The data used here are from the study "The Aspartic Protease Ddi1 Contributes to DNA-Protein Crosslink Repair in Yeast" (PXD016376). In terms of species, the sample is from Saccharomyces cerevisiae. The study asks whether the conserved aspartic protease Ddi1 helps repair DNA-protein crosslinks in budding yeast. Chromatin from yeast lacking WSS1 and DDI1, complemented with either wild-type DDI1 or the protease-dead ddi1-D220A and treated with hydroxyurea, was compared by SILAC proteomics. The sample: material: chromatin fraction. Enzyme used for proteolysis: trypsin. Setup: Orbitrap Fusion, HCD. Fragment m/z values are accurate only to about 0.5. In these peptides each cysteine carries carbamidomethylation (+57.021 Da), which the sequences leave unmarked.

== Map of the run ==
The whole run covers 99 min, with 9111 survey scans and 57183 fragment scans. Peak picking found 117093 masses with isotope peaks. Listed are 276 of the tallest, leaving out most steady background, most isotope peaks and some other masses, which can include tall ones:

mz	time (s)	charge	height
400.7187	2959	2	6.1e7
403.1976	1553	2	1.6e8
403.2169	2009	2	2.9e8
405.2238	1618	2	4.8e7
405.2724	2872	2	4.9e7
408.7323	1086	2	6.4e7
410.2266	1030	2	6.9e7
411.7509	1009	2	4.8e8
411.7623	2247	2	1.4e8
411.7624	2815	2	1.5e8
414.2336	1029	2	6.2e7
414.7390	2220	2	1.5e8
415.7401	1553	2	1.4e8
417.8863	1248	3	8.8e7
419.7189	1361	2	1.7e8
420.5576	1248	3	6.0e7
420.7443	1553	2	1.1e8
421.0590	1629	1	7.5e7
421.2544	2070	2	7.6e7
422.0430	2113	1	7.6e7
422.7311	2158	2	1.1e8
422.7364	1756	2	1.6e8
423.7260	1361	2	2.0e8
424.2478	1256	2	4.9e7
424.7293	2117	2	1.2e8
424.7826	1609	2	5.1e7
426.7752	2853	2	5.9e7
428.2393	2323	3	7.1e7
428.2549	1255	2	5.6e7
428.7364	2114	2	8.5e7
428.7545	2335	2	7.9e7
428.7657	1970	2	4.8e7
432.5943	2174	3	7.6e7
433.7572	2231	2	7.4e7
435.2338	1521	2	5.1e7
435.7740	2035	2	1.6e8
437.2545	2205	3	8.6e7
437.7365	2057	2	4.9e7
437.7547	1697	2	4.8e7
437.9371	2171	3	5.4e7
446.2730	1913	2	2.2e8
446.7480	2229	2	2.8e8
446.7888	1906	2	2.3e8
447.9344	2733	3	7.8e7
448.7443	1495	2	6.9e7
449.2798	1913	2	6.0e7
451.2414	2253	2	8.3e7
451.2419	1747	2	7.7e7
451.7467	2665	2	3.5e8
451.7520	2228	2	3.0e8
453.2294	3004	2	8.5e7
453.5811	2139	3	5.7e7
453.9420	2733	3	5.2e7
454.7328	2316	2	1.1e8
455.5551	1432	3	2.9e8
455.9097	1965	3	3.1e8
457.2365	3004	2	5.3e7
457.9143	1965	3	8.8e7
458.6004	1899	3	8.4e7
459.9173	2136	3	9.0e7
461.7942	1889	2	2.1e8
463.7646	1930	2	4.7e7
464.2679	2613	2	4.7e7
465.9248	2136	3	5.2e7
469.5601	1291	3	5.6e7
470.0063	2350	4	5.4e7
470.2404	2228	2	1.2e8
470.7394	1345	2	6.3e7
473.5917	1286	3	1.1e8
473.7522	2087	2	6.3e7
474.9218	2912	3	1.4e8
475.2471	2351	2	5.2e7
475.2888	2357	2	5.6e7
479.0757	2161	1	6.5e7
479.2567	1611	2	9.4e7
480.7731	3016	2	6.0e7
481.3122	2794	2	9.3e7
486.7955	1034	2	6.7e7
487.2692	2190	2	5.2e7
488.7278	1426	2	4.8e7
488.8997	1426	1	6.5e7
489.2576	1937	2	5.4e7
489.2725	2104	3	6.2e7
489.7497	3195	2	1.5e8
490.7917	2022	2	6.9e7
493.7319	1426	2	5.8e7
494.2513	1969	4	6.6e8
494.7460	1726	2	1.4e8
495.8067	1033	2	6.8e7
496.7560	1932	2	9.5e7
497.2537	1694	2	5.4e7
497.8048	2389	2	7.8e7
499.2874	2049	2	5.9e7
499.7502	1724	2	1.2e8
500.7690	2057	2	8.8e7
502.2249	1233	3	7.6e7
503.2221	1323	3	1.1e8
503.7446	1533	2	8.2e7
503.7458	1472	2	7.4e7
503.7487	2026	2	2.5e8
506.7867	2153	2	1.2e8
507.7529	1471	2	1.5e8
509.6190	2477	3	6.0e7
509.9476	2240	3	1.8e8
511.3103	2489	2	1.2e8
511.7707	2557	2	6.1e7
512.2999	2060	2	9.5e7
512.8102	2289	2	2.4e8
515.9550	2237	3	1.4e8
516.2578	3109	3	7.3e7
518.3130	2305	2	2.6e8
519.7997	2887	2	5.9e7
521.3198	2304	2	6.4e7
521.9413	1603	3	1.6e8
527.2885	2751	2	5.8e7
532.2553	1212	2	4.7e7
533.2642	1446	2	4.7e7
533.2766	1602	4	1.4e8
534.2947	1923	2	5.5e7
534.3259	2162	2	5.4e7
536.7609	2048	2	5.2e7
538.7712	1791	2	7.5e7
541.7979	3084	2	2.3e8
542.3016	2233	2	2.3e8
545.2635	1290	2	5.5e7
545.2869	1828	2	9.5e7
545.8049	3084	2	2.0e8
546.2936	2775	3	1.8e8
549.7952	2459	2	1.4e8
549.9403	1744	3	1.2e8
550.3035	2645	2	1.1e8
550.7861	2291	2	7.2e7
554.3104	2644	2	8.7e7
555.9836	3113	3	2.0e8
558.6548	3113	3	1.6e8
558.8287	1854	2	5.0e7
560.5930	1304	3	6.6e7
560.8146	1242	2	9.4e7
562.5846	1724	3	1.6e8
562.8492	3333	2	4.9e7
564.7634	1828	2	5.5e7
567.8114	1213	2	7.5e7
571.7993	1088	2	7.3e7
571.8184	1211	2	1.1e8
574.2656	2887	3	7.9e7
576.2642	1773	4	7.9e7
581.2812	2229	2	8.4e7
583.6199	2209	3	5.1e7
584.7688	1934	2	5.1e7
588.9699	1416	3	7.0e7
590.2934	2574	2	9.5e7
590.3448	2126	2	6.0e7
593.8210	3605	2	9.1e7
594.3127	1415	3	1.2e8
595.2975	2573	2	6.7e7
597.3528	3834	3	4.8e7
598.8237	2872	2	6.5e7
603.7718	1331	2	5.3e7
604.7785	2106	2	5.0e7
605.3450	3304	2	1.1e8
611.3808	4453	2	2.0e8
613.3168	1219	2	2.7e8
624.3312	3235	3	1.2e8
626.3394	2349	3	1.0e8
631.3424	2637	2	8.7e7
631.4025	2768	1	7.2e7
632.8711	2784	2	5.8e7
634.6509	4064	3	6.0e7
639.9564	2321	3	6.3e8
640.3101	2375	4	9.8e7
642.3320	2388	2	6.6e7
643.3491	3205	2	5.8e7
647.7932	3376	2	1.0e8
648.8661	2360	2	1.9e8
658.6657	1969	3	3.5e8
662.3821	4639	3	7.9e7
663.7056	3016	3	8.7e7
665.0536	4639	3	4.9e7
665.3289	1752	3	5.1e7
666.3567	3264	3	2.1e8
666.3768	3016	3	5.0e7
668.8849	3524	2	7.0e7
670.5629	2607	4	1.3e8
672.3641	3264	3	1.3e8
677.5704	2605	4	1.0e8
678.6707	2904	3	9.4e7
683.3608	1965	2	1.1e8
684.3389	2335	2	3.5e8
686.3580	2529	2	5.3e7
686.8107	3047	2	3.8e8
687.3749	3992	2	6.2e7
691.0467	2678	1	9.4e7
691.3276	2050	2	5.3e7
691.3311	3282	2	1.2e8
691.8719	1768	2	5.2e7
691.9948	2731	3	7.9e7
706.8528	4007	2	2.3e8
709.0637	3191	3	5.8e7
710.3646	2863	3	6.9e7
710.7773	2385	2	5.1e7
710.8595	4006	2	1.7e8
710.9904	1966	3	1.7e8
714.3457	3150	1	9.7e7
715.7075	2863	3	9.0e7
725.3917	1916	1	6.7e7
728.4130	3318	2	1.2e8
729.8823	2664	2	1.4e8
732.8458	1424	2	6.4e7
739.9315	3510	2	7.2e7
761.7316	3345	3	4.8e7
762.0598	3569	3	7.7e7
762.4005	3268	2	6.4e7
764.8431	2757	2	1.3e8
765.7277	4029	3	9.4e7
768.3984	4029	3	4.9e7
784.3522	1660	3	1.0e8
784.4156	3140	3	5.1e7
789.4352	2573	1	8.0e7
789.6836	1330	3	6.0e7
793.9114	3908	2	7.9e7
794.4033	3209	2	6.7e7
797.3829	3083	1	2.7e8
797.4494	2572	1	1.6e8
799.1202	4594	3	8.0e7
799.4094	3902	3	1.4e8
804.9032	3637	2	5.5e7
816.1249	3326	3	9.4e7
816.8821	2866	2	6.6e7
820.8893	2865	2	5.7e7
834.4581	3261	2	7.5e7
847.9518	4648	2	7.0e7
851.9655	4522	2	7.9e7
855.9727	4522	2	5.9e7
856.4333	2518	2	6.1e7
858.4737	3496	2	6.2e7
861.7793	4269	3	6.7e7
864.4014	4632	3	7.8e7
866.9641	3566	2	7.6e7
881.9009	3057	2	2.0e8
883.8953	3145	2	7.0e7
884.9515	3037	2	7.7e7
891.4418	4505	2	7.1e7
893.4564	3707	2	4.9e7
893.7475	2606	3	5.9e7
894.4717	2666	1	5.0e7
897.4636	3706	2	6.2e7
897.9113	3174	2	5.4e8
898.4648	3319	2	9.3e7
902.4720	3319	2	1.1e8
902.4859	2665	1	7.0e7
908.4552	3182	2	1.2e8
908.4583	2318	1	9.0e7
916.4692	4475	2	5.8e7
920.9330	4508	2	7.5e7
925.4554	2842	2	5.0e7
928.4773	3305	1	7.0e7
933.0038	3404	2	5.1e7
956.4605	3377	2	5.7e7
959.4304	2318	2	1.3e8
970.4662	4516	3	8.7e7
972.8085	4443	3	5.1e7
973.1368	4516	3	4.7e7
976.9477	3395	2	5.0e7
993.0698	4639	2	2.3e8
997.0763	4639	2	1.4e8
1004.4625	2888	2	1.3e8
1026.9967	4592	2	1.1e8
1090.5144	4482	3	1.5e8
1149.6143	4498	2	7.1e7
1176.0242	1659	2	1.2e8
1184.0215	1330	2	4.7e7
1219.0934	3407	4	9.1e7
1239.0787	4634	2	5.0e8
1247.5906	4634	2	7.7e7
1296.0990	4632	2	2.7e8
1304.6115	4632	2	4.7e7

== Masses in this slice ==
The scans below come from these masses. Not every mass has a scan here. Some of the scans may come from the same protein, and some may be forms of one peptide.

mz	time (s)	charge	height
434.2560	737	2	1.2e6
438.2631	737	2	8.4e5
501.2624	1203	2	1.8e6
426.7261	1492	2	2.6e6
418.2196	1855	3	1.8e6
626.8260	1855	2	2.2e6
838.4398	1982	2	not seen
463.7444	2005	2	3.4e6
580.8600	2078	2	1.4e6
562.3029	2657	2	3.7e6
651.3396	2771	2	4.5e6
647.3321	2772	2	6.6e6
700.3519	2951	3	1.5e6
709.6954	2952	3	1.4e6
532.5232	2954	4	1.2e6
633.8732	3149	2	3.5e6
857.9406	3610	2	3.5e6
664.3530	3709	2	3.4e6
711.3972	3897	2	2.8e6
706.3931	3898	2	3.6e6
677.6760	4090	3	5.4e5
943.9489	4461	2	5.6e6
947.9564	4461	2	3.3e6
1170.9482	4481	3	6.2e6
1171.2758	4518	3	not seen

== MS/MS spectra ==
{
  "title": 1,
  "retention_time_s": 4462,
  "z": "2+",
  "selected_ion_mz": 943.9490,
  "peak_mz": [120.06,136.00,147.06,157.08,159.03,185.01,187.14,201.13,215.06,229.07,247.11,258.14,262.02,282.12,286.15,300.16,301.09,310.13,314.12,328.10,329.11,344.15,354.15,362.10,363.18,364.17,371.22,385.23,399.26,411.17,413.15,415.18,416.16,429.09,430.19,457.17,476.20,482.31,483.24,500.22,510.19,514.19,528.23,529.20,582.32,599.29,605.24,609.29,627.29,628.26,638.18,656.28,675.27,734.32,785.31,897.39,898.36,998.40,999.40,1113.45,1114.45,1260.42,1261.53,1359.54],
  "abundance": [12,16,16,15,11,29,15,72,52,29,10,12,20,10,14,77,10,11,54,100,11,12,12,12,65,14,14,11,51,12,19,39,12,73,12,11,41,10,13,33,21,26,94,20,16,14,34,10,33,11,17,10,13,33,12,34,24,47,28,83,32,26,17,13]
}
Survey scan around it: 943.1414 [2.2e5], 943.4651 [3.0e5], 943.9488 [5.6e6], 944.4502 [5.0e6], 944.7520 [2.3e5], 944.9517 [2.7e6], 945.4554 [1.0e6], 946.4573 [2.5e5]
Putative peptide: VDIAEVFDTYEEITDK (prob. 99%)
Protein: rRNA biogenesis protein RRP5 (RRP5, Q05022)
Annotated peaks: 120.06 immonium F | 136.00 immonium Y | 147.06 y1 | 187.14 a2 | 215.06 b2 | 262.02 y2 | 300.16 a3 | 310.13 b3-H2O | 328.10 b3 | 363.18 y3 | 364.17 y3 M+1 | 371.22 a4 | 399.26 b4 | 476.20 y4 | 500.22 a5 or y8²⁺ | 510.19 b5-H2O | 528.23 b5 | 529.20 b5 M+1 | 599.29 a6 | 605.24 y5 | 609.29 b6-H2O | 627.29 b6 | 628.26 b6 M+1 | 734.32 y6 | 897.39 y7 | 898.36 y7 M+1 | 998.40 y8 | 999.40 y8 M+1 | 1113.45 y9 | 1114.45 y9 M+1 | 1260.42 y10 | 1261.53 y10 M+1 | 1359.54 y11

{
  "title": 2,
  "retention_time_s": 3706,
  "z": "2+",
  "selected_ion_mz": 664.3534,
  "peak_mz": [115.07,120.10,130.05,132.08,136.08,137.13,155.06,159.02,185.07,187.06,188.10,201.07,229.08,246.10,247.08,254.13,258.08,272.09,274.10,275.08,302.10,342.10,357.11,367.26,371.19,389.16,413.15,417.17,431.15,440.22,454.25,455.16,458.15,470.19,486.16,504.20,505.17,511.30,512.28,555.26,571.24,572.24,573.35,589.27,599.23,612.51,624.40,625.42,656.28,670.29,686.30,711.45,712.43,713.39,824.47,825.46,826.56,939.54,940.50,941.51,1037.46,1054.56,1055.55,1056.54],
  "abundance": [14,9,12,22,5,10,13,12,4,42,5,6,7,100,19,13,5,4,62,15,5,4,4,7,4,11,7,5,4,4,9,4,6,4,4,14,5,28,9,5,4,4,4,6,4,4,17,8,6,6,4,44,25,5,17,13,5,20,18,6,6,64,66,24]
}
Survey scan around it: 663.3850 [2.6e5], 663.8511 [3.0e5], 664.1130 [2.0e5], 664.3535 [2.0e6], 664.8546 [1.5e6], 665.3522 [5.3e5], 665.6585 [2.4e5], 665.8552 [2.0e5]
Putative peptide: SWDDLSIGSIVK[Label:13C(6)15N(2)] (prob. 99%)
Protein: rRNA biogenesis protein RRP5 (RRP5, Q05022)
Annotated peaks: 137.13 y1-H2O | 155.06 y1 | 159.02 immonium W | 246.10 a2 | 254.13 y2 | 274.10 b2 | 367.26 y3 | 371.19 b3-H2O | 389.16 b3 | 454.25 y4 | 486.16 b4-H2O | 504.20 b4 | 505.17 b4 M+1 | 511.30 y5 | 512.28 y5 M+1 | 589.27 a5 | 599.23 b5-H2O | 624.40 y6 | 625.42 y6 M+1 | 686.30 b6-H2O | 711.45 y7 | 712.43 y7 M+1 | 824.47 y8 | 939.54 y9 | 1037.46 y10-NH3 | 1054.56 y10

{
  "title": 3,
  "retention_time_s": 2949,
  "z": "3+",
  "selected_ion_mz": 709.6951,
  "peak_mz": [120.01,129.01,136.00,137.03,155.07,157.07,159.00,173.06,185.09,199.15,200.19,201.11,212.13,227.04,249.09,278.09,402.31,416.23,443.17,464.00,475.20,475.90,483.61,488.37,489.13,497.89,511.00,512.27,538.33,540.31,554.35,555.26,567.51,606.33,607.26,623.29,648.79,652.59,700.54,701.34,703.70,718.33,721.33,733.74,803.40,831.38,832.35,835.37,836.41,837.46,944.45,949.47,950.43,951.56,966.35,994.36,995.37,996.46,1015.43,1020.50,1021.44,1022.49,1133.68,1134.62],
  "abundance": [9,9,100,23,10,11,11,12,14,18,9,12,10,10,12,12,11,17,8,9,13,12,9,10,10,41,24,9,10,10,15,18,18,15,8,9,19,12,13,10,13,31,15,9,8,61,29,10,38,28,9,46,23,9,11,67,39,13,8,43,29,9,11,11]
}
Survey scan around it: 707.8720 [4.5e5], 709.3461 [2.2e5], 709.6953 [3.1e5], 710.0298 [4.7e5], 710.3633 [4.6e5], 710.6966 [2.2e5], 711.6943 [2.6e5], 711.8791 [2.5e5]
Putative peptide: GR[Label:13C(6)15N(4)]DSEYLYLALDDDR[Label:13C(6)15N(4)]LGK[Label:13C(6)15N(2)] (prob. 99%)
Protein: rRNA biogenesis protein RRP5 (RRP5, Q05022)
Annotated peaks: 136.00 immonium Y | 155.07 y1 | 212.13 y2 | 278.09 b5²⁺ | 416.23 b7²⁺ | 475.20 y8²⁺ | 497.89 b8²⁺ | 511.00 y9²⁺ | 554.35 b9²⁺ | 555.26 b5 | 567.51 y10²⁺ | 606.33 y5 | 648.79 y11²⁺ | 718.33 b6 | 721.33 y6 | 803.40 a7 | 831.38 b7 | 832.35 b7 M+1 | 836.41 y7 | 949.47 y8 | 950.43 y8 M+1 | 994.36 b8 | 995.37 b8 M+1 | 1020.50 y9 | 1021.44 y9 M+1 | 1133.68 y10

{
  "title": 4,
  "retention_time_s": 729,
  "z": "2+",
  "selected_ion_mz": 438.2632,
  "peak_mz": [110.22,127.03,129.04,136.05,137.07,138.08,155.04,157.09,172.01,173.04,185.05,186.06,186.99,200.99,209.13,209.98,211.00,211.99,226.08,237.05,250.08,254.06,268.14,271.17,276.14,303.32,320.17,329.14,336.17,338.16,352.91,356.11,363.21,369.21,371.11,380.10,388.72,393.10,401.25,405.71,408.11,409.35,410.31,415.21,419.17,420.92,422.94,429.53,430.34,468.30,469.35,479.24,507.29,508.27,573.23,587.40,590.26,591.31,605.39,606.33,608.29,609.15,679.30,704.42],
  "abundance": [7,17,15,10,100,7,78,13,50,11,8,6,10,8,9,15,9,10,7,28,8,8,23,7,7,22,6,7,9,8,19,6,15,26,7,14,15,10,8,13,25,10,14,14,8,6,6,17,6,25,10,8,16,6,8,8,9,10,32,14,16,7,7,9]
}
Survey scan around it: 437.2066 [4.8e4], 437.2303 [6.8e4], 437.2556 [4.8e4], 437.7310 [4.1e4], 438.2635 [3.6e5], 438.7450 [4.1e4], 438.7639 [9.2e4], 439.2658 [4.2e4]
Putative peptide: GNVHVTLK[Label:13C(6)15N(2)] (prob. 99%)
Protein: rRNA biogenesis protein RRP5 (RRP5, Q05022)
Annotated peaks: 137.07 y1-H2O | 155.04 y1 | 172.01 b2 | 250.08 y2-H2O | 254.06 b3-NH3 | 268.14 y2 | 271.17 b3 | 303.32 y5²⁺ | 369.21 y3 | 408.11 b4 | 468.30 y4 | 469.35 y4 M+1 | 479.24 a5 | 507.29 b5 | 508.27 b5 M+1 | 587.40 y5-H2O | 590.26 b6-H2O | 605.39 y5 | 606.33 y5 M+1 | 608.29 b6 | 609.15 b6 M+1 | 704.42 y6

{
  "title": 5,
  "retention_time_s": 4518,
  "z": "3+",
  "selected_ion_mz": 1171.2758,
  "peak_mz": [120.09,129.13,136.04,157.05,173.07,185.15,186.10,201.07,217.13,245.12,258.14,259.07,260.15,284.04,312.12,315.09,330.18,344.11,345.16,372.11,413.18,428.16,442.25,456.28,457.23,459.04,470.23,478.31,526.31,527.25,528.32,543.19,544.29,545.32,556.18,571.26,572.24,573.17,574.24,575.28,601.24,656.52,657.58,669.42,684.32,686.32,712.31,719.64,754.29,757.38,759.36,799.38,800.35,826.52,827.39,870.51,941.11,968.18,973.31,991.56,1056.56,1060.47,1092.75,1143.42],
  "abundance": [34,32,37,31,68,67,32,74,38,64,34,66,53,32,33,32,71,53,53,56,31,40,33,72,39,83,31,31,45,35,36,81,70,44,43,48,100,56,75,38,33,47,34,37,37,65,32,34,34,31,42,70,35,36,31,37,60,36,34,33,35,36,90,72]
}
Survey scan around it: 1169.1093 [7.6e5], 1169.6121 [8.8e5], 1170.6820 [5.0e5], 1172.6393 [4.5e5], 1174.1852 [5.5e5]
Putative peptide: SLEEINIGQELTGFVNN[Deamidated]SSGNHLWLTISPVLK isolated at M+1 (prob. 45%) / SLEEINIGQELTGFVN[Deamidated]NSSGNHLWLTISPVLK isolated at M+1 (prob. 25%) / SLEEINIGQELTGFVNNSSGN[Deamidated]HLWLTISPVLK isolated at M+1 (prob. 15%)
Protein: rRNA biogenesis protein RRP5 (RRP5, Q05022)
Annotated peaks (best match): 120.09 immonium F | 173.07 a2 | 201.07 b2 | 260.15 y2 | 330.18 b3 | 456.28 y4 | 543.19 y5 | 572.24 b5 | 656.52 y6 | 686.32 b6 | 757.38 y7 | 799.38 b7 | 800.35 b7 M+1 | 870.51 y8 | 941.11 y17²⁺ | 1056.56 y9 | 1092.75 y20²⁺

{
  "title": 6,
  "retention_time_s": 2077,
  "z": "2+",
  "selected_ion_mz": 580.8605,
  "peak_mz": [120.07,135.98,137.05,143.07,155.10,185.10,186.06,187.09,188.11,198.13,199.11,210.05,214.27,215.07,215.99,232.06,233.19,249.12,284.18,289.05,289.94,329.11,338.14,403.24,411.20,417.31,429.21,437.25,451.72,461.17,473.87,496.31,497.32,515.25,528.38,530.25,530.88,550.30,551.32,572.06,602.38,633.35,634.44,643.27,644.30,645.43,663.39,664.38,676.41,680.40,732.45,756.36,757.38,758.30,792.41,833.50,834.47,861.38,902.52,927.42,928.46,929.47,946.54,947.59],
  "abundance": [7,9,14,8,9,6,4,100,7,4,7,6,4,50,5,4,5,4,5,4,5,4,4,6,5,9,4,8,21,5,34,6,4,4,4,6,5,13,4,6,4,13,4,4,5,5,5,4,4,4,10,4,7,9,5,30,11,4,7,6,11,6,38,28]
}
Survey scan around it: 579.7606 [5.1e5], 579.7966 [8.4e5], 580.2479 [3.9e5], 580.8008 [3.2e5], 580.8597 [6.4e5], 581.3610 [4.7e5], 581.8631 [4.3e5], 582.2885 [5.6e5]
Putative peptide: TIITVHVIEK[Label:13C(6)15N(2)] (prob. 99%)
Protein: rRNA biogenesis protein RRP5 (RRP5, Q05022)
Annotated peaks: 137.05 y1-H2O | 155.10 y1 | 187.09 a2 | 215.07 b2 | 284.18 y2 | 411.20 b4-H2O | 417.31 y7²⁺ | 429.21 b4 | 473.87 y8²⁺ | 496.31 y4 | 528.38 b5 | 633.35 y5 | 634.44 y5 M+1 | 732.45 y6 | 833.50 y7 | 834.47 y7 M+1 | 928.46 y8-H2O | 946.54 y8 | 947.59 y8 M+1

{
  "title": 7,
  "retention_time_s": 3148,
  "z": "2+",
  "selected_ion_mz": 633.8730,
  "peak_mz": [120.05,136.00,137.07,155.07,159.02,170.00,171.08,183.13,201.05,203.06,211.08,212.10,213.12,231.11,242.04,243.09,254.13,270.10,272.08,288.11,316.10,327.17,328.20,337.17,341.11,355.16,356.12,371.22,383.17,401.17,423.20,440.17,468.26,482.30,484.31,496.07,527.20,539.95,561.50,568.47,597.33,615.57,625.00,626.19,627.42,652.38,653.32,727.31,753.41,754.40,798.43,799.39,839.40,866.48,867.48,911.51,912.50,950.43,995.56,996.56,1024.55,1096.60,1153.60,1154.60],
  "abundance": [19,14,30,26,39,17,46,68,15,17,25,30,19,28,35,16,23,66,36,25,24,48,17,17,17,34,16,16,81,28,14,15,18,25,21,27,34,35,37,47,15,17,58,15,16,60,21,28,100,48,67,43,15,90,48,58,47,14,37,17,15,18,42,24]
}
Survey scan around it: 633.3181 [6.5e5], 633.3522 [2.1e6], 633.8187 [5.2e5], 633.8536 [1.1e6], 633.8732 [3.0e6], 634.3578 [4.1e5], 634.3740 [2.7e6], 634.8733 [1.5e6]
Putative peptide: IGTELTGLVIDK[Label:13C(6)15N(2)] (prob. 99%)
Protein: rRNA biogenesis protein RRP5 (RRP5, Q05022)
Annotated peaks: 137.07 y1-H2O | 155.07 y1 | 171.08 b2 | 254.13 b3-H2O | 270.10 y2 | 272.08 b3 | 327.17 y6²⁺ | 383.17 y3 | 401.17 b4 | 482.30 y4 | 597.33 b6-H2O | 625.00 p-H2O²⁺ | 652.38 y6 | 653.32 y6 M+1 | 753.41 y7 | 754.40 y7 M+1 | 866.48 y8 | 867.48 y8 M+1 | 995.56 y9 | 996.56 y9 M+1 | 1096.60 y10 | 1153.60 y11 | 1154.60 y11 M+1

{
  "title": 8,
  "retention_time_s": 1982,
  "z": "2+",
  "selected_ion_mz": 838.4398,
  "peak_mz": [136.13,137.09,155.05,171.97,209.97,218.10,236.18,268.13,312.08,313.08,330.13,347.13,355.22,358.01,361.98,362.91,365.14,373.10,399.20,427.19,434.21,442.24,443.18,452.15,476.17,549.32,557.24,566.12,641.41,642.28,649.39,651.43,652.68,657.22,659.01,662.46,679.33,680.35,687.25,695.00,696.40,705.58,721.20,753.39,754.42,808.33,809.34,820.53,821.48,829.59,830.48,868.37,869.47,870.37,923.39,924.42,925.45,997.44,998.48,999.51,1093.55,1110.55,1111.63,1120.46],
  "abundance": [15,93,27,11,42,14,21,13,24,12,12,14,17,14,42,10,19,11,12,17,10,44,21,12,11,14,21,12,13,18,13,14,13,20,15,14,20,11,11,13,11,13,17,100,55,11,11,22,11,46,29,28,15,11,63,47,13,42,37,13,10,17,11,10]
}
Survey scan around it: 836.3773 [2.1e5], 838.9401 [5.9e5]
Putative peptide: K[Label:13C(6)15N(2)]VESNIEDPVDSSIK[Label:13C(6)15N(2)] (prob. 99%)
Protein: rRNA biogenesis protein RRP5 (RRP5, Q05022)
Annotated peaks: 137.09 y1-H2O | 155.05 y1 | 218.10 b2-H2O | 236.18 b2 | 268.13 y2 | 347.13 b3-H2O | 355.22 y3 | 365.14 b3 | 434.21 b4-H2O | 442.24 y4 | 452.15 b4 | 549.32 b5-NH3 | 557.24 y5 | 566.12 b5 | 651.43 a6 | 679.33 b6 | 680.35 b6 M+1 | 753.39 y7 | 754.42 y7 M+1 | 808.33 b7 | 829.59 p-H2O²⁺ | 868.37 y8 | 869.47 y8 M+1 | 923.39 b8 | 924.42 b8 M+1 | 997.44 y9 | 1110.55 y10 | 1111.63 y10 M+1

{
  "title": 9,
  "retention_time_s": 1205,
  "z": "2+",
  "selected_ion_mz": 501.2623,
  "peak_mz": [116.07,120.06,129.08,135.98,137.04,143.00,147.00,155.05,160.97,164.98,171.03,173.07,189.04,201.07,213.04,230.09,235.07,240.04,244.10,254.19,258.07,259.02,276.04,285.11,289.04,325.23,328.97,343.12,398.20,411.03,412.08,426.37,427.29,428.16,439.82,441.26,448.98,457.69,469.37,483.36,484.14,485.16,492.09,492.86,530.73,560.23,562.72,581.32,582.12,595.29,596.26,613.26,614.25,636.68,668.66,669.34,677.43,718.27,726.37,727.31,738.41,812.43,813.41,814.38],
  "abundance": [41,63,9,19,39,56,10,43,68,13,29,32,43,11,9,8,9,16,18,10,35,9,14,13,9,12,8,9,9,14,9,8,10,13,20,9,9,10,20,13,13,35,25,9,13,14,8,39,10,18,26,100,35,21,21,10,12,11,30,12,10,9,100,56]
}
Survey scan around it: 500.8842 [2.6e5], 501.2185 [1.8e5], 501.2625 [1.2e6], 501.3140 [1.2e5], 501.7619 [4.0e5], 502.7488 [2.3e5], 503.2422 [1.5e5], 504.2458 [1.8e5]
Putative peptide: STSIQCAVK[Label:13C(6)15N(2)] (prob. 99%)
Protein: rRNA biogenesis protein RRP5 (RRP5, Q05022)
Annotated peaks: 137.04 y1-H2O | 155.05 y1 | 160.97 a2 | 171.03 b2-H2O | 189.04 b2 | 254.19 y2 | 258.07 b3-H2O | 276.04 b3 | 325.23 y3 | 457.69 y8²⁺ | 485.16 y4 | 596.26 y5-NH3 | 613.26 y5 | 614.25 y5 M+1 | 726.37 y6 | 727.31 y6 M+1 | 813.41 y7 | 814.38 y7 M+1

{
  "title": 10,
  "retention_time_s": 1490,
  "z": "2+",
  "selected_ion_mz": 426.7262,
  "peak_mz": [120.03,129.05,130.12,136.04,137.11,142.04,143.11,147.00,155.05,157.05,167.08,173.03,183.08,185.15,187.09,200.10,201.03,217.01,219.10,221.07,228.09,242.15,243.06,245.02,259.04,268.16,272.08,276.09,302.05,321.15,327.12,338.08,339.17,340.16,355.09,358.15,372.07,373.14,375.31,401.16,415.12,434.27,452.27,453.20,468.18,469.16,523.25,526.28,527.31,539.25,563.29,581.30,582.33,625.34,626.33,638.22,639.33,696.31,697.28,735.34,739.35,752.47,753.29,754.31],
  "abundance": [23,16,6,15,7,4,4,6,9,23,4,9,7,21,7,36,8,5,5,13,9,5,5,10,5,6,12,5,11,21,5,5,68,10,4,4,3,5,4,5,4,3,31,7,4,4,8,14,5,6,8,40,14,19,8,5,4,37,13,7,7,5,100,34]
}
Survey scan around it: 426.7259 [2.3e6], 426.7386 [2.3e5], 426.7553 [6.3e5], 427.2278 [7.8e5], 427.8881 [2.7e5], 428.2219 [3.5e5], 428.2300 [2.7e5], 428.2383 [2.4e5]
Putative peptide: VGDELPGR[Label:13C(6)15N(4)] (prob. 99%)
Protein: rRNA biogenesis protein RRP5 (RRP5, Q05022)
Annotated peaks: 129.05 a2 | 157.05 b2 | 167.08 y1-H2O | 185.15 y1 | 242.15 y2 | 272.08 b3 | 321.15 y3-H2O | 339.17 y3 | 373.14 a4 | 401.16 b4 | 434.27 y4-H2O | 452.27 y4 | 453.20 y4 M+1 | 563.29 y5-H2O | 581.30 y5 | 582.33 y5 M+1 | 696.31 y6 | 697.28 y6 M+1 | 735.34 y7-H2O | 753.29 y7 | 754.31 y7 M+1

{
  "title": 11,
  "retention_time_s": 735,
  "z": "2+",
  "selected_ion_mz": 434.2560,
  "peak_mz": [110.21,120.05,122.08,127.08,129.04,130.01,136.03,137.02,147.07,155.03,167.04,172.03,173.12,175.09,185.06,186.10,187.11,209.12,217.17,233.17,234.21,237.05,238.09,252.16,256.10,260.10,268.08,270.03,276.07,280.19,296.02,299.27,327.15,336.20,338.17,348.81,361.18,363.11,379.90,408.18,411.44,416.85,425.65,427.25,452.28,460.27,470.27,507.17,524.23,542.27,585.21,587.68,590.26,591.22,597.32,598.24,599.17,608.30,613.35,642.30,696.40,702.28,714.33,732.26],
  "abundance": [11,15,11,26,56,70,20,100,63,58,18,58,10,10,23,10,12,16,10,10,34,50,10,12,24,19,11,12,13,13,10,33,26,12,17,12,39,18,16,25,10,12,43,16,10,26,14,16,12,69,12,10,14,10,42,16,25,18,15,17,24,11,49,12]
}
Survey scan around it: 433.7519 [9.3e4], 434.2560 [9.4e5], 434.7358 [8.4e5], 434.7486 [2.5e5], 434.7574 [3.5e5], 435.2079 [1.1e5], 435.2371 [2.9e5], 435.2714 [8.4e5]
Relative to scan 4, the neutral mass is about 8.01 Da lighter. Recurring here: scan 4's b2, b4, b5 and b6. Moved by the same mass: that scan's y1 to 147.07, y2 to 260.10, y3 to 361.18, y4 to 460.27, y5 to 597.32.
Putative peptide: GNVHVTLK (prob. 99%)
Protein: rRNA biogenesis protein RRP5 (RRP5, Q05022)
Annotated peaks: 129.04 y1-H2O | 147.07 y1 | 155.03 b2-NH3 | 172.03 b2 | 260.10 y2 | 299.27 y5²⁺ | 348.81 y6²⁺ | 361.18 y3 | 408.18 b4 | 460.27 y4 | 507.17 b5 | 590.26 b6-H2O | 597.32 y5 | 598.24 y5 M+1 | 608.30 b6 | 696.40 y6

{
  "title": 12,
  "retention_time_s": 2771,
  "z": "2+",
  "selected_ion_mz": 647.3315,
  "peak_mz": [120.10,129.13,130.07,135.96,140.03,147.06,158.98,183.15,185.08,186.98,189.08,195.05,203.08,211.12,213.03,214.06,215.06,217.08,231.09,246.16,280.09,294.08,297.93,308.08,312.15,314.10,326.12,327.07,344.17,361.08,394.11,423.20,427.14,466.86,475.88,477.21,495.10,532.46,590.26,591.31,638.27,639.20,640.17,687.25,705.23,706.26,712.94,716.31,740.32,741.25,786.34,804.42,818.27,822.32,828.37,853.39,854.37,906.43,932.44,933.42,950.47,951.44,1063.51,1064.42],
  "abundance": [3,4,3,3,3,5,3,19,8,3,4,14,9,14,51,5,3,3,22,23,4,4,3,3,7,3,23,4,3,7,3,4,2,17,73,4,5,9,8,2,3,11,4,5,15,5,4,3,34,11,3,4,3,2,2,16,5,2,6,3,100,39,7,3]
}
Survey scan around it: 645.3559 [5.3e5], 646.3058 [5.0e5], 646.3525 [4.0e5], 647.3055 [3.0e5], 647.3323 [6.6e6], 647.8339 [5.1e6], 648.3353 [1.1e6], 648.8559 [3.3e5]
Putative peptide: ETLPLTYDDVK (prob. 99%)
Protein: rRNA biogenesis protein RRP5 (RRP5, Q05022)
Annotated peaks: 129.13 y1-H2O | 135.96 immonium Y | 147.06 y1 | 203.08 a2 | 213.03 b2-H2O | 231.09 b2 | 246.16 y2 | 326.12 b3-H2O | 361.08 y3 | 423.20 b4-H2O | 427.14 y7²⁺ | 466.86 y8-H2O²⁺ | 475.88 y8²⁺ | 532.46 y9²⁺ | 639.20 y5 | 640.17 y5 M+1 | 740.32 y6 | 741.25 y6 M+1 | 818.27 b7 | 853.39 y7 | 854.37 y7 M+1 | 932.44 y8-H2O | 950.47 y8 | 951.44 y8 M+1 | 1063.51 y9 | 1064.42 y9 M+1

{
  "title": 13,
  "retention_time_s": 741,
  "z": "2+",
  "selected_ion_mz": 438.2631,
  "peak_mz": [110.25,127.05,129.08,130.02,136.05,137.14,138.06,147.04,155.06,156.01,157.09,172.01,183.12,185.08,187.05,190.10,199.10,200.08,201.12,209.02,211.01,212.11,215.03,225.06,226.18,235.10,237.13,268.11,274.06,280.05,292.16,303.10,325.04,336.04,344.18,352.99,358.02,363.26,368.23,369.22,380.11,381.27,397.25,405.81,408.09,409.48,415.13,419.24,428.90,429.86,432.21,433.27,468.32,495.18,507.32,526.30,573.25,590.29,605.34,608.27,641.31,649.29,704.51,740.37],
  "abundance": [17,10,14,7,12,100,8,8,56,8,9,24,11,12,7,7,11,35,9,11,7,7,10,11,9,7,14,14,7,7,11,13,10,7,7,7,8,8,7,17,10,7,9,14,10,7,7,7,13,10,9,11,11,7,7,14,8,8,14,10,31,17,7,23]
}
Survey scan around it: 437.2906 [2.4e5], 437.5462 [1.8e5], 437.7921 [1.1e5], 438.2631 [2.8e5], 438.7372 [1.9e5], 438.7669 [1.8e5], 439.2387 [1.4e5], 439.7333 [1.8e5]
The same precursor as scan 4 and at about the same time. Shared peaks include scan 4's b5, b6, y1, y2, y3, y4, y5 and y5²⁺.
Putative peptide: GNVHVTLK[Label:13C(6)15N(2)] (prob. 99%)
Protein: rRNA biogenesis protein RRP5 (RRP5, Q05022)
Annotated peaks: 137.14 y1-H2O | 155.06 y1 | 172.01 b2 | 268.11 y2 | 303.10 y5²⁺ | 369.22 y3 | 408.09 b4 | 468.32 y4 | 507.32 b5 | 590.29 b6-H2O | 605.34 y5 | 608.27 b6

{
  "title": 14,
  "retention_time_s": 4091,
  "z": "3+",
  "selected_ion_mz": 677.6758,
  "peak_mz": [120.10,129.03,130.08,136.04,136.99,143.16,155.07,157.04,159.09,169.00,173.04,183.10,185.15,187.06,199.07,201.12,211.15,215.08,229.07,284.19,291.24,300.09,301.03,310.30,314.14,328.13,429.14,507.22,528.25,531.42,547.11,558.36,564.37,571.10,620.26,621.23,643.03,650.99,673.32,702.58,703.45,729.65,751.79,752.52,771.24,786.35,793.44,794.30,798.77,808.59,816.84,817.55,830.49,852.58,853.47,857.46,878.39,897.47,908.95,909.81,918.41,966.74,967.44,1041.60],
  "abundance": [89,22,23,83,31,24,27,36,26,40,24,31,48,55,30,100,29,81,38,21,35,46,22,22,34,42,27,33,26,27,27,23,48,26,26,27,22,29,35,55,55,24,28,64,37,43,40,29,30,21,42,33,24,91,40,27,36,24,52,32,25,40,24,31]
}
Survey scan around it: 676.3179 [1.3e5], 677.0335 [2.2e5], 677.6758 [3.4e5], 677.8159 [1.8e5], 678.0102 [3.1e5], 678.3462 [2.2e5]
Against scan 1, this peptide measures about 144.12 Da heavier. Recurring here: scan 1's b2, b3 and b5. Moved by the same mass: that scan's y1 to 291.24 (y2 here), y3 to 507.22 (y4 here), y4 to 620.26 (y5 here), y6 to 878.39 (y7 here), y7 to 1041.60 (y8 here).
Putative peptide: VDIAEVFDTYEEITDK[Label:13C(6)15N(2)]K[Label:13C(6)15N(2)] (prob. 99%)
Protein: rRNA biogenesis protein RRP5 (RRP5, Q05022)
Annotated peaks: 120.10 immonium F | 136.04 immonium Y | 155.07 y1 | 187.06 a2 | 215.08 b2 | 291.24 y2 | 300.09 a3 | 328.13 b3 | 507.22 y4 | 528.25 b5 | 620.26 y5 | 752.52 y12²⁺ | 816.84 y13²⁺ | 852.58 y14²⁺ | 878.39 y7 | 908.95 y15²⁺ | 966.74 y16²⁺ | 1041.60 y8

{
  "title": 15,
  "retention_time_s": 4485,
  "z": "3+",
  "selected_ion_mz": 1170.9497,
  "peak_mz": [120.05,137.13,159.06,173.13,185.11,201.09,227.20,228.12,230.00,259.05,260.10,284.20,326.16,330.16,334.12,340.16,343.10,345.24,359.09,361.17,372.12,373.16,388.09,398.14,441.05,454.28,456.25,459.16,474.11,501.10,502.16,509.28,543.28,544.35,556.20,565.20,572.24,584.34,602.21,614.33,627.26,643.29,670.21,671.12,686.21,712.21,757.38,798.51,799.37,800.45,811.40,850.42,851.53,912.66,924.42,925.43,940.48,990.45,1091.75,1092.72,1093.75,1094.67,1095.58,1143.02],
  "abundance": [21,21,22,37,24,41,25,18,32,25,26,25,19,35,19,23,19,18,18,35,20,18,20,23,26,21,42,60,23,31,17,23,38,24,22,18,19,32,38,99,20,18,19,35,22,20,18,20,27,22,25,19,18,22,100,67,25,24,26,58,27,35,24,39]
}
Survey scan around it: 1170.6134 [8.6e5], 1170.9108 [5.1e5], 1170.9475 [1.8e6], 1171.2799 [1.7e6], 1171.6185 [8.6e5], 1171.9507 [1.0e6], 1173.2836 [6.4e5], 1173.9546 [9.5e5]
Putative peptide: SLEEINIGQELTGFVNNSSGNHLWLTISPVLK isolated at M+1 (prob. 85%)
Protein: rRNA biogenesis protein RRP5 (RRP5, Q05022)
Annotated peaks: 120.05 immonium F | 159.06 immonium W | 173.13 a2 | 201.09 b2 | 260.10 y2 | 330.16 b3 | 359.09 y3 | 441.05 b4-H2O | 456.25 y4 | 459.16 b4 | 543.28 y5 | 572.24 b5 | 686.21 b6 | 757.38 y7 | 799.37 b7 | 940.48 y17²⁺ | 990.45 y18²⁺ | 1143.02 y21²⁺

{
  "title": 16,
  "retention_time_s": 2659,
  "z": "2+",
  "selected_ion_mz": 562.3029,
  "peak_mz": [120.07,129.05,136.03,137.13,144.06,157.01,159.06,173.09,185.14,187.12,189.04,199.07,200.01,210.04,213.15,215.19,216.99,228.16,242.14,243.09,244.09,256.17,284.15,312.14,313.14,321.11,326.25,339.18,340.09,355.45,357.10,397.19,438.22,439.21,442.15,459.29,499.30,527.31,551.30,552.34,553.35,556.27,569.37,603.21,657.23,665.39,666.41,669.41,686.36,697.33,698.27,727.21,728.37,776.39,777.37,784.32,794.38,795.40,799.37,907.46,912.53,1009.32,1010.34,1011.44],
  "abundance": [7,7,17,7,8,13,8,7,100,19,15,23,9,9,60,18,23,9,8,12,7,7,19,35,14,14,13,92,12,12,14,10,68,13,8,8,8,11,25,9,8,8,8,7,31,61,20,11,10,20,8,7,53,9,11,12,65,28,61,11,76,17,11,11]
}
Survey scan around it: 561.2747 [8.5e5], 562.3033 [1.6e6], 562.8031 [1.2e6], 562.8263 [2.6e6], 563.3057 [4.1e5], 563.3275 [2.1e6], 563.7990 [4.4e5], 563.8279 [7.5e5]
Putative peptide: DTIENIVPGR[Label:13C(6)15N(4)] (prob. 99%)
Protein: rRNA biogenesis protein RRP5 (RRP5, Q05022)
Annotated peaks: 185.14 y1 | 189.04 a2 | 199.07 b2-H2O | 216.99 b2 | 242.14 y2 | 312.14 b3-H2O | 321.11 y3-H2O | 339.18 y3 | 438.22 y4 | 439.21 y4 M+1 | 442.15 b4-NH3 | 459.29 b4 | 551.30 y5 | 552.34 y5 M+1 | 556.27 b5-NH3 | 665.39 y6 | 666.41 y6 M+1 | 686.36 b6 | 776.39 y7-H2O | 777.37 y7-NH3 | 794.38 y7 | 795.40 y7 M+1 | 907.46 y8

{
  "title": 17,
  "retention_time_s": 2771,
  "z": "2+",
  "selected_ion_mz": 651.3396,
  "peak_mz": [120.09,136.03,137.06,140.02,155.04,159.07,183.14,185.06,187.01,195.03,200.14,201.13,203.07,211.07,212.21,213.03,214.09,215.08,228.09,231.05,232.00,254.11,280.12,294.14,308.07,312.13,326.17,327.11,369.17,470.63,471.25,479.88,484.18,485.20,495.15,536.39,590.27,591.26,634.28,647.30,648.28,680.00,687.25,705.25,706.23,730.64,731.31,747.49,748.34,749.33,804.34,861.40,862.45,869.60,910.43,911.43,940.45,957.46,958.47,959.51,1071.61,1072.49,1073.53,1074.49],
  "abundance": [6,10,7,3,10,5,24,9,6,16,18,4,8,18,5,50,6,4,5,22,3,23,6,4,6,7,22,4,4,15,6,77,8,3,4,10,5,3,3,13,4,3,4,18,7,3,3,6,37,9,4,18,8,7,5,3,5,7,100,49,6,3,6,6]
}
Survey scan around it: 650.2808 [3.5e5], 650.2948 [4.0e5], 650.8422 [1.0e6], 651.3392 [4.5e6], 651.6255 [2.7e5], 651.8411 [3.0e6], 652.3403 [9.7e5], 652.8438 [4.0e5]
Compared with scan 12, the neutral mass is about 8.02 Da heavier. Recurring here: scan 12's b2. Moved by the same mass: scan 12's y1 to 155.04, y2 to 254.11, y3 to 369.17, y5 to 647.30, y6 to 748.34.
Putative peptide: ETLPLTYDDVK[Label:13C(6)15N(2)] (prob. 99%)
Protein: rRNA biogenesis protein RRP5 (RRP5, Q05022)
Annotated peaks: 136.03 immonium Y | 155.04 y1 | 203.07 a2 | 213.03 b2-H2O | 231.05 b2 | 254.11 y2 | 326.17 b3-H2O | 369.17 y3 | 479.88 y8²⁺ | 484.18 y4 | 485.20 y4 M+1 | 536.39 y9²⁺ or b5-H2O | 647.30 y5 | 648.28 y5 M+1 | 731.31 y6-NH3 | 748.34 y6 | 749.33 y6 M+1 | 861.40 y7 | 862.45 y7 M+1 | 940.45 y8-H2O | 958.47 y8 | 959.51 y8 M+1 | 1071.61 y9 | 1072.49 y9 M+1

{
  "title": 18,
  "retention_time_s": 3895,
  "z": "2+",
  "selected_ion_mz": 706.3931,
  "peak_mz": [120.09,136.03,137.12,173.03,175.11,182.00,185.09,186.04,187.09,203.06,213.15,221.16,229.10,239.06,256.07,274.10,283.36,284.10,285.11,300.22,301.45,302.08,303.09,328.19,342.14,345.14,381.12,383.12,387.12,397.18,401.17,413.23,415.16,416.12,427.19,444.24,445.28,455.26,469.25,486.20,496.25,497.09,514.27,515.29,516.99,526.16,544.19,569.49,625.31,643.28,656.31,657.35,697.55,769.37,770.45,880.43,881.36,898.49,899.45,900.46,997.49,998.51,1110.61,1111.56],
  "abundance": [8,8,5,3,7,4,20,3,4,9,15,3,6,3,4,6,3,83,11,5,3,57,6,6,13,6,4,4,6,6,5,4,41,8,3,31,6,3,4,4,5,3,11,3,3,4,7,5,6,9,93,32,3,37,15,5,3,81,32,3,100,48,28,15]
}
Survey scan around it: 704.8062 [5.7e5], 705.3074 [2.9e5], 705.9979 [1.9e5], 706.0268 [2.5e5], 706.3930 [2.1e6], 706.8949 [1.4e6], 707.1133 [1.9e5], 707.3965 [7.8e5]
Putative peptide: DSVIVEIPDVGLR (prob. 99%)
Protein: rRNA biogenesis protein RRP5 (RRP5, Q05022)
Annotated peaks: 185.09 b2-H2O | 203.06 b2 | 274.10 a3 | 284.10 b3-H2O | 302.08 b3 | 328.19 y3-NH3 | 345.14 y3 | 387.12 a4 | 397.18 b4-H2O | 415.16 b4 | 416.12 b4 M+1 | 427.19 y4-NH3 | 444.24 y4 | 445.28 y4 M+1 | 486.20 a5 | 496.25 b5-H2O | 514.27 b5 | 515.29 b5 M+1 | 625.31 b6-H2O | 643.28 b6 | 656.31 y6 | 657.35 y6 M+1 | 769.37 y7 | 770.45 y7 M+1 | 880.43 y8-H2O | 898.49 y8 | 899.45 y8 M+1 | 997.49 y9 | 998.51 y9 M+1 | 1110.61 y10 | 1111.56 y10 M+1

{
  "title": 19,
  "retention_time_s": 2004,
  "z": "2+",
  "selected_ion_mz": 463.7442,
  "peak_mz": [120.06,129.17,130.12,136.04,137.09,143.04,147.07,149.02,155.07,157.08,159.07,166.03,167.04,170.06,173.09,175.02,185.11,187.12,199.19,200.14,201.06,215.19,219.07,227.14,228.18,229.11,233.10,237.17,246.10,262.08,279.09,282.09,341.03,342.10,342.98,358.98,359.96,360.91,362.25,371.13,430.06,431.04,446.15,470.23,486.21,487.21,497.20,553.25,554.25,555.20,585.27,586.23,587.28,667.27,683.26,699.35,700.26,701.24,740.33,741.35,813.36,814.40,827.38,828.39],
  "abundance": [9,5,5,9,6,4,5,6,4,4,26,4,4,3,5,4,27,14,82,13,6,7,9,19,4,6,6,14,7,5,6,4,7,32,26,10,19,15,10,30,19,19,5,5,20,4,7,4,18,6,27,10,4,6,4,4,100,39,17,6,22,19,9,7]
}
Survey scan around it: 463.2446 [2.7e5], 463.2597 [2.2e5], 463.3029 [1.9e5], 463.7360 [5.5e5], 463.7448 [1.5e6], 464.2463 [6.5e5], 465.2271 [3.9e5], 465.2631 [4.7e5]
Putative peptide: LLDVDADR[Label:13C(6)15N(4)] (prob. 99%)
Protein: rRNA biogenesis protein RRP5 (RRP5, Q05022)
Annotated peaks: 167.04 y1-H2O | 185.11 y1 | 199.19 a2 | 227.14 b2 | 282.09 y2-H2O | 342.10 b3 | 371.13 y3 | 486.21 y4 | 487.21 y4 M+1 | 585.27 y5 | 586.23 y5 M+1 | 683.26 y6-NH3 | 700.26 y6 | 701.24 y6 M+1 | 813.36 y7

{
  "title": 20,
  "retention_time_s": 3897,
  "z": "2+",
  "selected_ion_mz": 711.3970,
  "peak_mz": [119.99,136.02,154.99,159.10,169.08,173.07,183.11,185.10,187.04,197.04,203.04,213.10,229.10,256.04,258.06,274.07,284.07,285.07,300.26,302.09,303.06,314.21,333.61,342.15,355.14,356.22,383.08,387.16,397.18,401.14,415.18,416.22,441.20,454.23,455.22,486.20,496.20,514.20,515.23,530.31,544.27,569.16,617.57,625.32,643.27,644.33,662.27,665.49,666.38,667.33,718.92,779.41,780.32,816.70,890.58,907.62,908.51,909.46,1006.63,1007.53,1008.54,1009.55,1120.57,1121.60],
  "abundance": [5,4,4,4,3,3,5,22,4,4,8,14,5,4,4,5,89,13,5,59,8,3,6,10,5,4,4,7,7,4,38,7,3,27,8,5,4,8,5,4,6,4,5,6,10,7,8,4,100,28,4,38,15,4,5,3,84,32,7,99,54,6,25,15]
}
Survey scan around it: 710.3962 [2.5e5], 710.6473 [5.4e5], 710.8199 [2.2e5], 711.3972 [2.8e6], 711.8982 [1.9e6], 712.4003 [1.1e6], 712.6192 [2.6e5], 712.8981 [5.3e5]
Against scan 18, this peptide measures about 10.01 Da heavier. Recurring here: scan 18's b2, b3, b4, b5 and b6. Moved by the same mass: that scan's y3 to 355.14, y4 to 454.23, y6 to 666.38, y7 to 779.41, y8 to 908.51.
Putative peptide: DSVIVEIPDVGLR[Label:13C(6)15N(4)] (prob. 99%)
Protein: rRNA biogenesis protein RRP5 (RRP5, Q05022)
Annotated peaks: 185.10 y1 | 203.04 b2 | 274.07 a3 | 284.07 b3-H2O | 302.09 b3 | 333.61 y6²⁺ | 355.14 y3 | 387.16 a4 | 397.18 b4-H2O | 415.18 b4 | 416.22 b4 M+1 | 454.23 y4 | 455.22 y4 M+1 | 486.20 a5 | 496.20 b5-H2O | 514.20 b5 | 569.16 y5 | 625.32 b6-H2O | 643.27 b6 | 666.38 y6 | 667.33 y6 M+1 | 779.41 y7 | 780.32 y7 M+1 | 908.51 y8 | 909.46 y8 M+1 | 1007.53 y9 | 1008.54 y9 M+1 | 1120.57 y10 | 1121.60 y10 M+1

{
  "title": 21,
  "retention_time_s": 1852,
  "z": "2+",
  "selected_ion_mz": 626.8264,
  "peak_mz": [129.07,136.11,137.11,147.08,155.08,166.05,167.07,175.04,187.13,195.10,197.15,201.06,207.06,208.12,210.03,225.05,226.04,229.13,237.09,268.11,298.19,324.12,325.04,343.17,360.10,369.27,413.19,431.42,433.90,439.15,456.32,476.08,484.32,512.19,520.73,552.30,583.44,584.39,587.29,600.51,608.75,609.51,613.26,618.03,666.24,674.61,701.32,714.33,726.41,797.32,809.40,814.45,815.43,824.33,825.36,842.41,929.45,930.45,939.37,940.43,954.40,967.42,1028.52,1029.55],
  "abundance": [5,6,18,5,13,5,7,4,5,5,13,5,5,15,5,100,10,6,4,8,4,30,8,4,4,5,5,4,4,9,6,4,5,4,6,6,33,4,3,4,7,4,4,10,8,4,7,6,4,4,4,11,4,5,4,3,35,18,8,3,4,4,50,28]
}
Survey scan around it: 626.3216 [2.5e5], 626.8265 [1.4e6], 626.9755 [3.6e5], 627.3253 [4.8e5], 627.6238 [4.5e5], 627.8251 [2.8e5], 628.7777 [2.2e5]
Putative peptide: SHVDINMSTIK[Label:13C(6)15N(2)] (prob. 99%)
Protein: rRNA biogenesis protein RRP5 (RRP5, Q05022)
Annotated peaks: 137.11 y1-H2O | 155.08 y1 | 197.15 a2 | 207.06 b2-H2O | 225.05 b2 | 268.11 y2 | 324.12 b3 | 369.27 y3 | 439.15 b4 | 456.32 y4 | 552.30 b5 | 583.44 y10²⁺ | 587.29 y5 | 618.03 p-H2O²⁺ | 666.24 b6 | 701.32 y6 | 797.32 b7 | 814.45 y7 | 815.43 y7 M+1 | 929.45 y8 | 930.45 y8 M+1 | 967.42 b9-H2O | 1028.52 y9 | 1029.55 y9 M+1

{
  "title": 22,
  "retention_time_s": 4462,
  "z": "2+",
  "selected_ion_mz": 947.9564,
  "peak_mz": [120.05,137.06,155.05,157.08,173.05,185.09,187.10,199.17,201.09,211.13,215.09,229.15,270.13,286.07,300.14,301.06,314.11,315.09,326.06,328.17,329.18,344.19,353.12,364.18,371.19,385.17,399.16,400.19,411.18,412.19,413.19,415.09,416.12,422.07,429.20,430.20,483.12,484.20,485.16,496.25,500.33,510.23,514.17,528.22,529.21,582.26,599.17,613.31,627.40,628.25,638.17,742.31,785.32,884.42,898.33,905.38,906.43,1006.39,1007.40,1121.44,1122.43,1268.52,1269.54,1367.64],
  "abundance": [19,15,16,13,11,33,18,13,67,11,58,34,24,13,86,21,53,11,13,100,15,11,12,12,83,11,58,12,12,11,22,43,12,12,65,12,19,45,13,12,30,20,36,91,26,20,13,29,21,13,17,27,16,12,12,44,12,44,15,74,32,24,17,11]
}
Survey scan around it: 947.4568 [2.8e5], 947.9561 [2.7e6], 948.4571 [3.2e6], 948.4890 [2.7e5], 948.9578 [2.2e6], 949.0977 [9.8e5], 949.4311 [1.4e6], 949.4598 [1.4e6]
Compared with scan 1, the neutral mass is about 8.01 Da heavier. Shared peaks include scan 1's b2, b3, b4, b5 and b6. Moved by the same mass: that scan's y1 to 155.05, y2 to 270.13, y3 to 371.19, y4 to 484.20, y5 to 613.31.
Putative peptide: VDIAEVFDTYEEITDK[Label:13C(6)15N(2)] (prob. 99%)
Protein: rRNA biogenesis protein RRP5 (RRP5, Q05022)
Annotated peaks: 120.05 immonium F | 137.06 y1-H2O | 155.05 y1 | 187.10 a2 | 215.09 b2 | 270.13 y2 | 300.14 a3 | 328.17 b3 | 353.12 y3-H2O | 371.19 y3 | 399.16 b4 | 400.19 b4 M+1 | 484.20 y4 | 485.16 y4 M+1 | 510.23 b5-H2O | 528.22 b5 | 529.21 b5 M+1 | 613.31 y5 | 627.40 b6 | 742.31 y6 | 898.33 y15²⁺ | 905.38 y7 | 906.43 y7 M+1 | 1006.39 y8 | 1007.40 y8 M+1 | 1121.44 y9 | 1122.43 y9 M+1 | 1268.52 y10 | 1269.54 y10 M+1 | 1367.64 y11

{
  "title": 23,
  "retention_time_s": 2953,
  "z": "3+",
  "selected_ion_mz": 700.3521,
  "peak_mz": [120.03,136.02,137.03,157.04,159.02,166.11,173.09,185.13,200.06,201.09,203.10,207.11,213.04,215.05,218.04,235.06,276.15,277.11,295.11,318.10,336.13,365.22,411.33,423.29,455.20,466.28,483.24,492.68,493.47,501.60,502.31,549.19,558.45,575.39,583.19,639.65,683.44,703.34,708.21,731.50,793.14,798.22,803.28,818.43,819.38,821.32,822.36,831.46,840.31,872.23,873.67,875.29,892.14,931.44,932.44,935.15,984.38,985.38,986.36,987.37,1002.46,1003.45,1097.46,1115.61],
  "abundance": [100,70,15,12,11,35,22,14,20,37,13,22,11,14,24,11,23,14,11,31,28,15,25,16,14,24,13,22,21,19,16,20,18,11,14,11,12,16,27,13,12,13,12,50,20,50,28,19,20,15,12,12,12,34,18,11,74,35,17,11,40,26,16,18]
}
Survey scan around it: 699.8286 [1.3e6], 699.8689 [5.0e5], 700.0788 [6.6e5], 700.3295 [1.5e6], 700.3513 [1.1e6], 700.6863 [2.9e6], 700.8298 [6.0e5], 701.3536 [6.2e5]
Putative peptide: GRDSEYLYLALDDDRLGK (prob. 99%)
Protein: rRNA biogenesis protein RRP5 (RRP5, Q05022)
Annotated peaks: 136.02 immonium Y | 159.02 y3²⁺ | 411.33 b7²⁺ | 466.28 y8²⁺ | 492.68 b8²⁺ or y9-H2O²⁺ | 501.60 y9²⁺ | 549.19 b9²⁺ | 558.45 y10²⁺ | 639.65 y11²⁺ | 703.34 y6 | 708.21 b6 | 803.28 b7-H2O | 818.43 y7 | 819.38 y7 M+1 | 821.32 b7 | 822.36 b7 M+1 | 892.14 b15²⁺ | 931.44 y8 | 932.44 y8 M+1 | 984.38 b8 | 985.38 b8 M+1 | 1002.46 y9 | 1003.45 y9 M+1 | 1097.46 b9 | 1115.61 y10

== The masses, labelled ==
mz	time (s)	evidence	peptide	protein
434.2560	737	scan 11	GNVHVTLK	RRP5
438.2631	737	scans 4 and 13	GNVHVTLK[Label:13C(6)15N(2)]	RRP5
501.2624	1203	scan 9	STSIQCAVK[Label:13C(6)15N(2)]	RRP5
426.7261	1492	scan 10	VGDELPGR[Label:13C(6)15N(4)]	RRP5
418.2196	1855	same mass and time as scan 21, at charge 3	SHVDINMSTIK[Label:13C(6)15N(2)]	RRP5
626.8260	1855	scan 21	SHVDINMSTIK[Label:13C(6)15N(2)]	RRP5
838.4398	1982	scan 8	K[Label:13C(6)15N(2)]VESNIEDPVDSSIK[Label:13C(6)15N(2)]	RRP5
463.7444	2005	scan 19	LLDVDADR[Label:13C(6)15N(4)]	RRP5
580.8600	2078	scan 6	TIITVHVIEK[Label:13C(6)15N(2)]	RRP5
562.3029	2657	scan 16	DTIENIVPGR[Label:13C(6)15N(4)]	RRP5
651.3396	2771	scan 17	ETLPLTYDDVK[Label:13C(6)15N(2)]	RRP5
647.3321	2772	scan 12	ETLPLTYDDVK	RRP5
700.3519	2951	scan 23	GRDSEYLYLALDDDRLGK	RRP5
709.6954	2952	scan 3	GR[Label:13C(6)15N(4)]DSEYLYLALDDDR[Label:13C(6)15N(4)]LGK[Label:13C(6)15N(2)]	RRP5
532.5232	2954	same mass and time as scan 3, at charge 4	GR[Label:13C(6)15N(4)]DSEYLYLALDDDR[Label:13C(6)15N(4)]LGK[Label:13C(6)15N(2)]	RRP5
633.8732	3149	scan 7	IGTELTGLVIDK[Label:13C(6)15N(2)]	RRP5
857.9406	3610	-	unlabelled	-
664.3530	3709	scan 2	SWDDLSIGSIVK[Label:13C(6)15N(2)]	RRP5
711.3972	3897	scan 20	DSVIVEIPDVGLR[Label:13C(6)15N(4)]	RRP5
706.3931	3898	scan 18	DSVIVEIPDVGLR	RRP5
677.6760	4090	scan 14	VDIAEVFDTYEEITDK[Label:13C(6)15N(2)]K[Label:13C(6)15N(2)]	RRP5
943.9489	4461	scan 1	VDIAEVFDTYEEITDK	RRP5
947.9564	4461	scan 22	VDIAEVFDTYEEITDK[Label:13C(6)15N(2)]	RRP5
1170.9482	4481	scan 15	SLEEINIGQELTGFVNNSSGNHLWLTISPVLK isolated at M+1	RRP5
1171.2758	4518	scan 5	SLEEINIGQELTGFVNN[Deamidated]SSGNHLWLTISPVLK isolated at M+1 (uncertain)	RRP5

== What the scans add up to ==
- Scans 1, 2, 3, 4, 5, 6, 7, 8, 9, 10, 11, 12, 13, 14, 15, 16, 17, 18, 19, 20, 21, 22 and 23: 16 peptides of rRNA biogenesis protein RRP5 (RRP5, Q05022). These scans cover residues 256-264, 442-459, 573-580, 661-668, 687-706, 709-721, 746-757, 779-789, 873-899, 922-938, 996-1027 and 1076-1094 of its 1729 residues.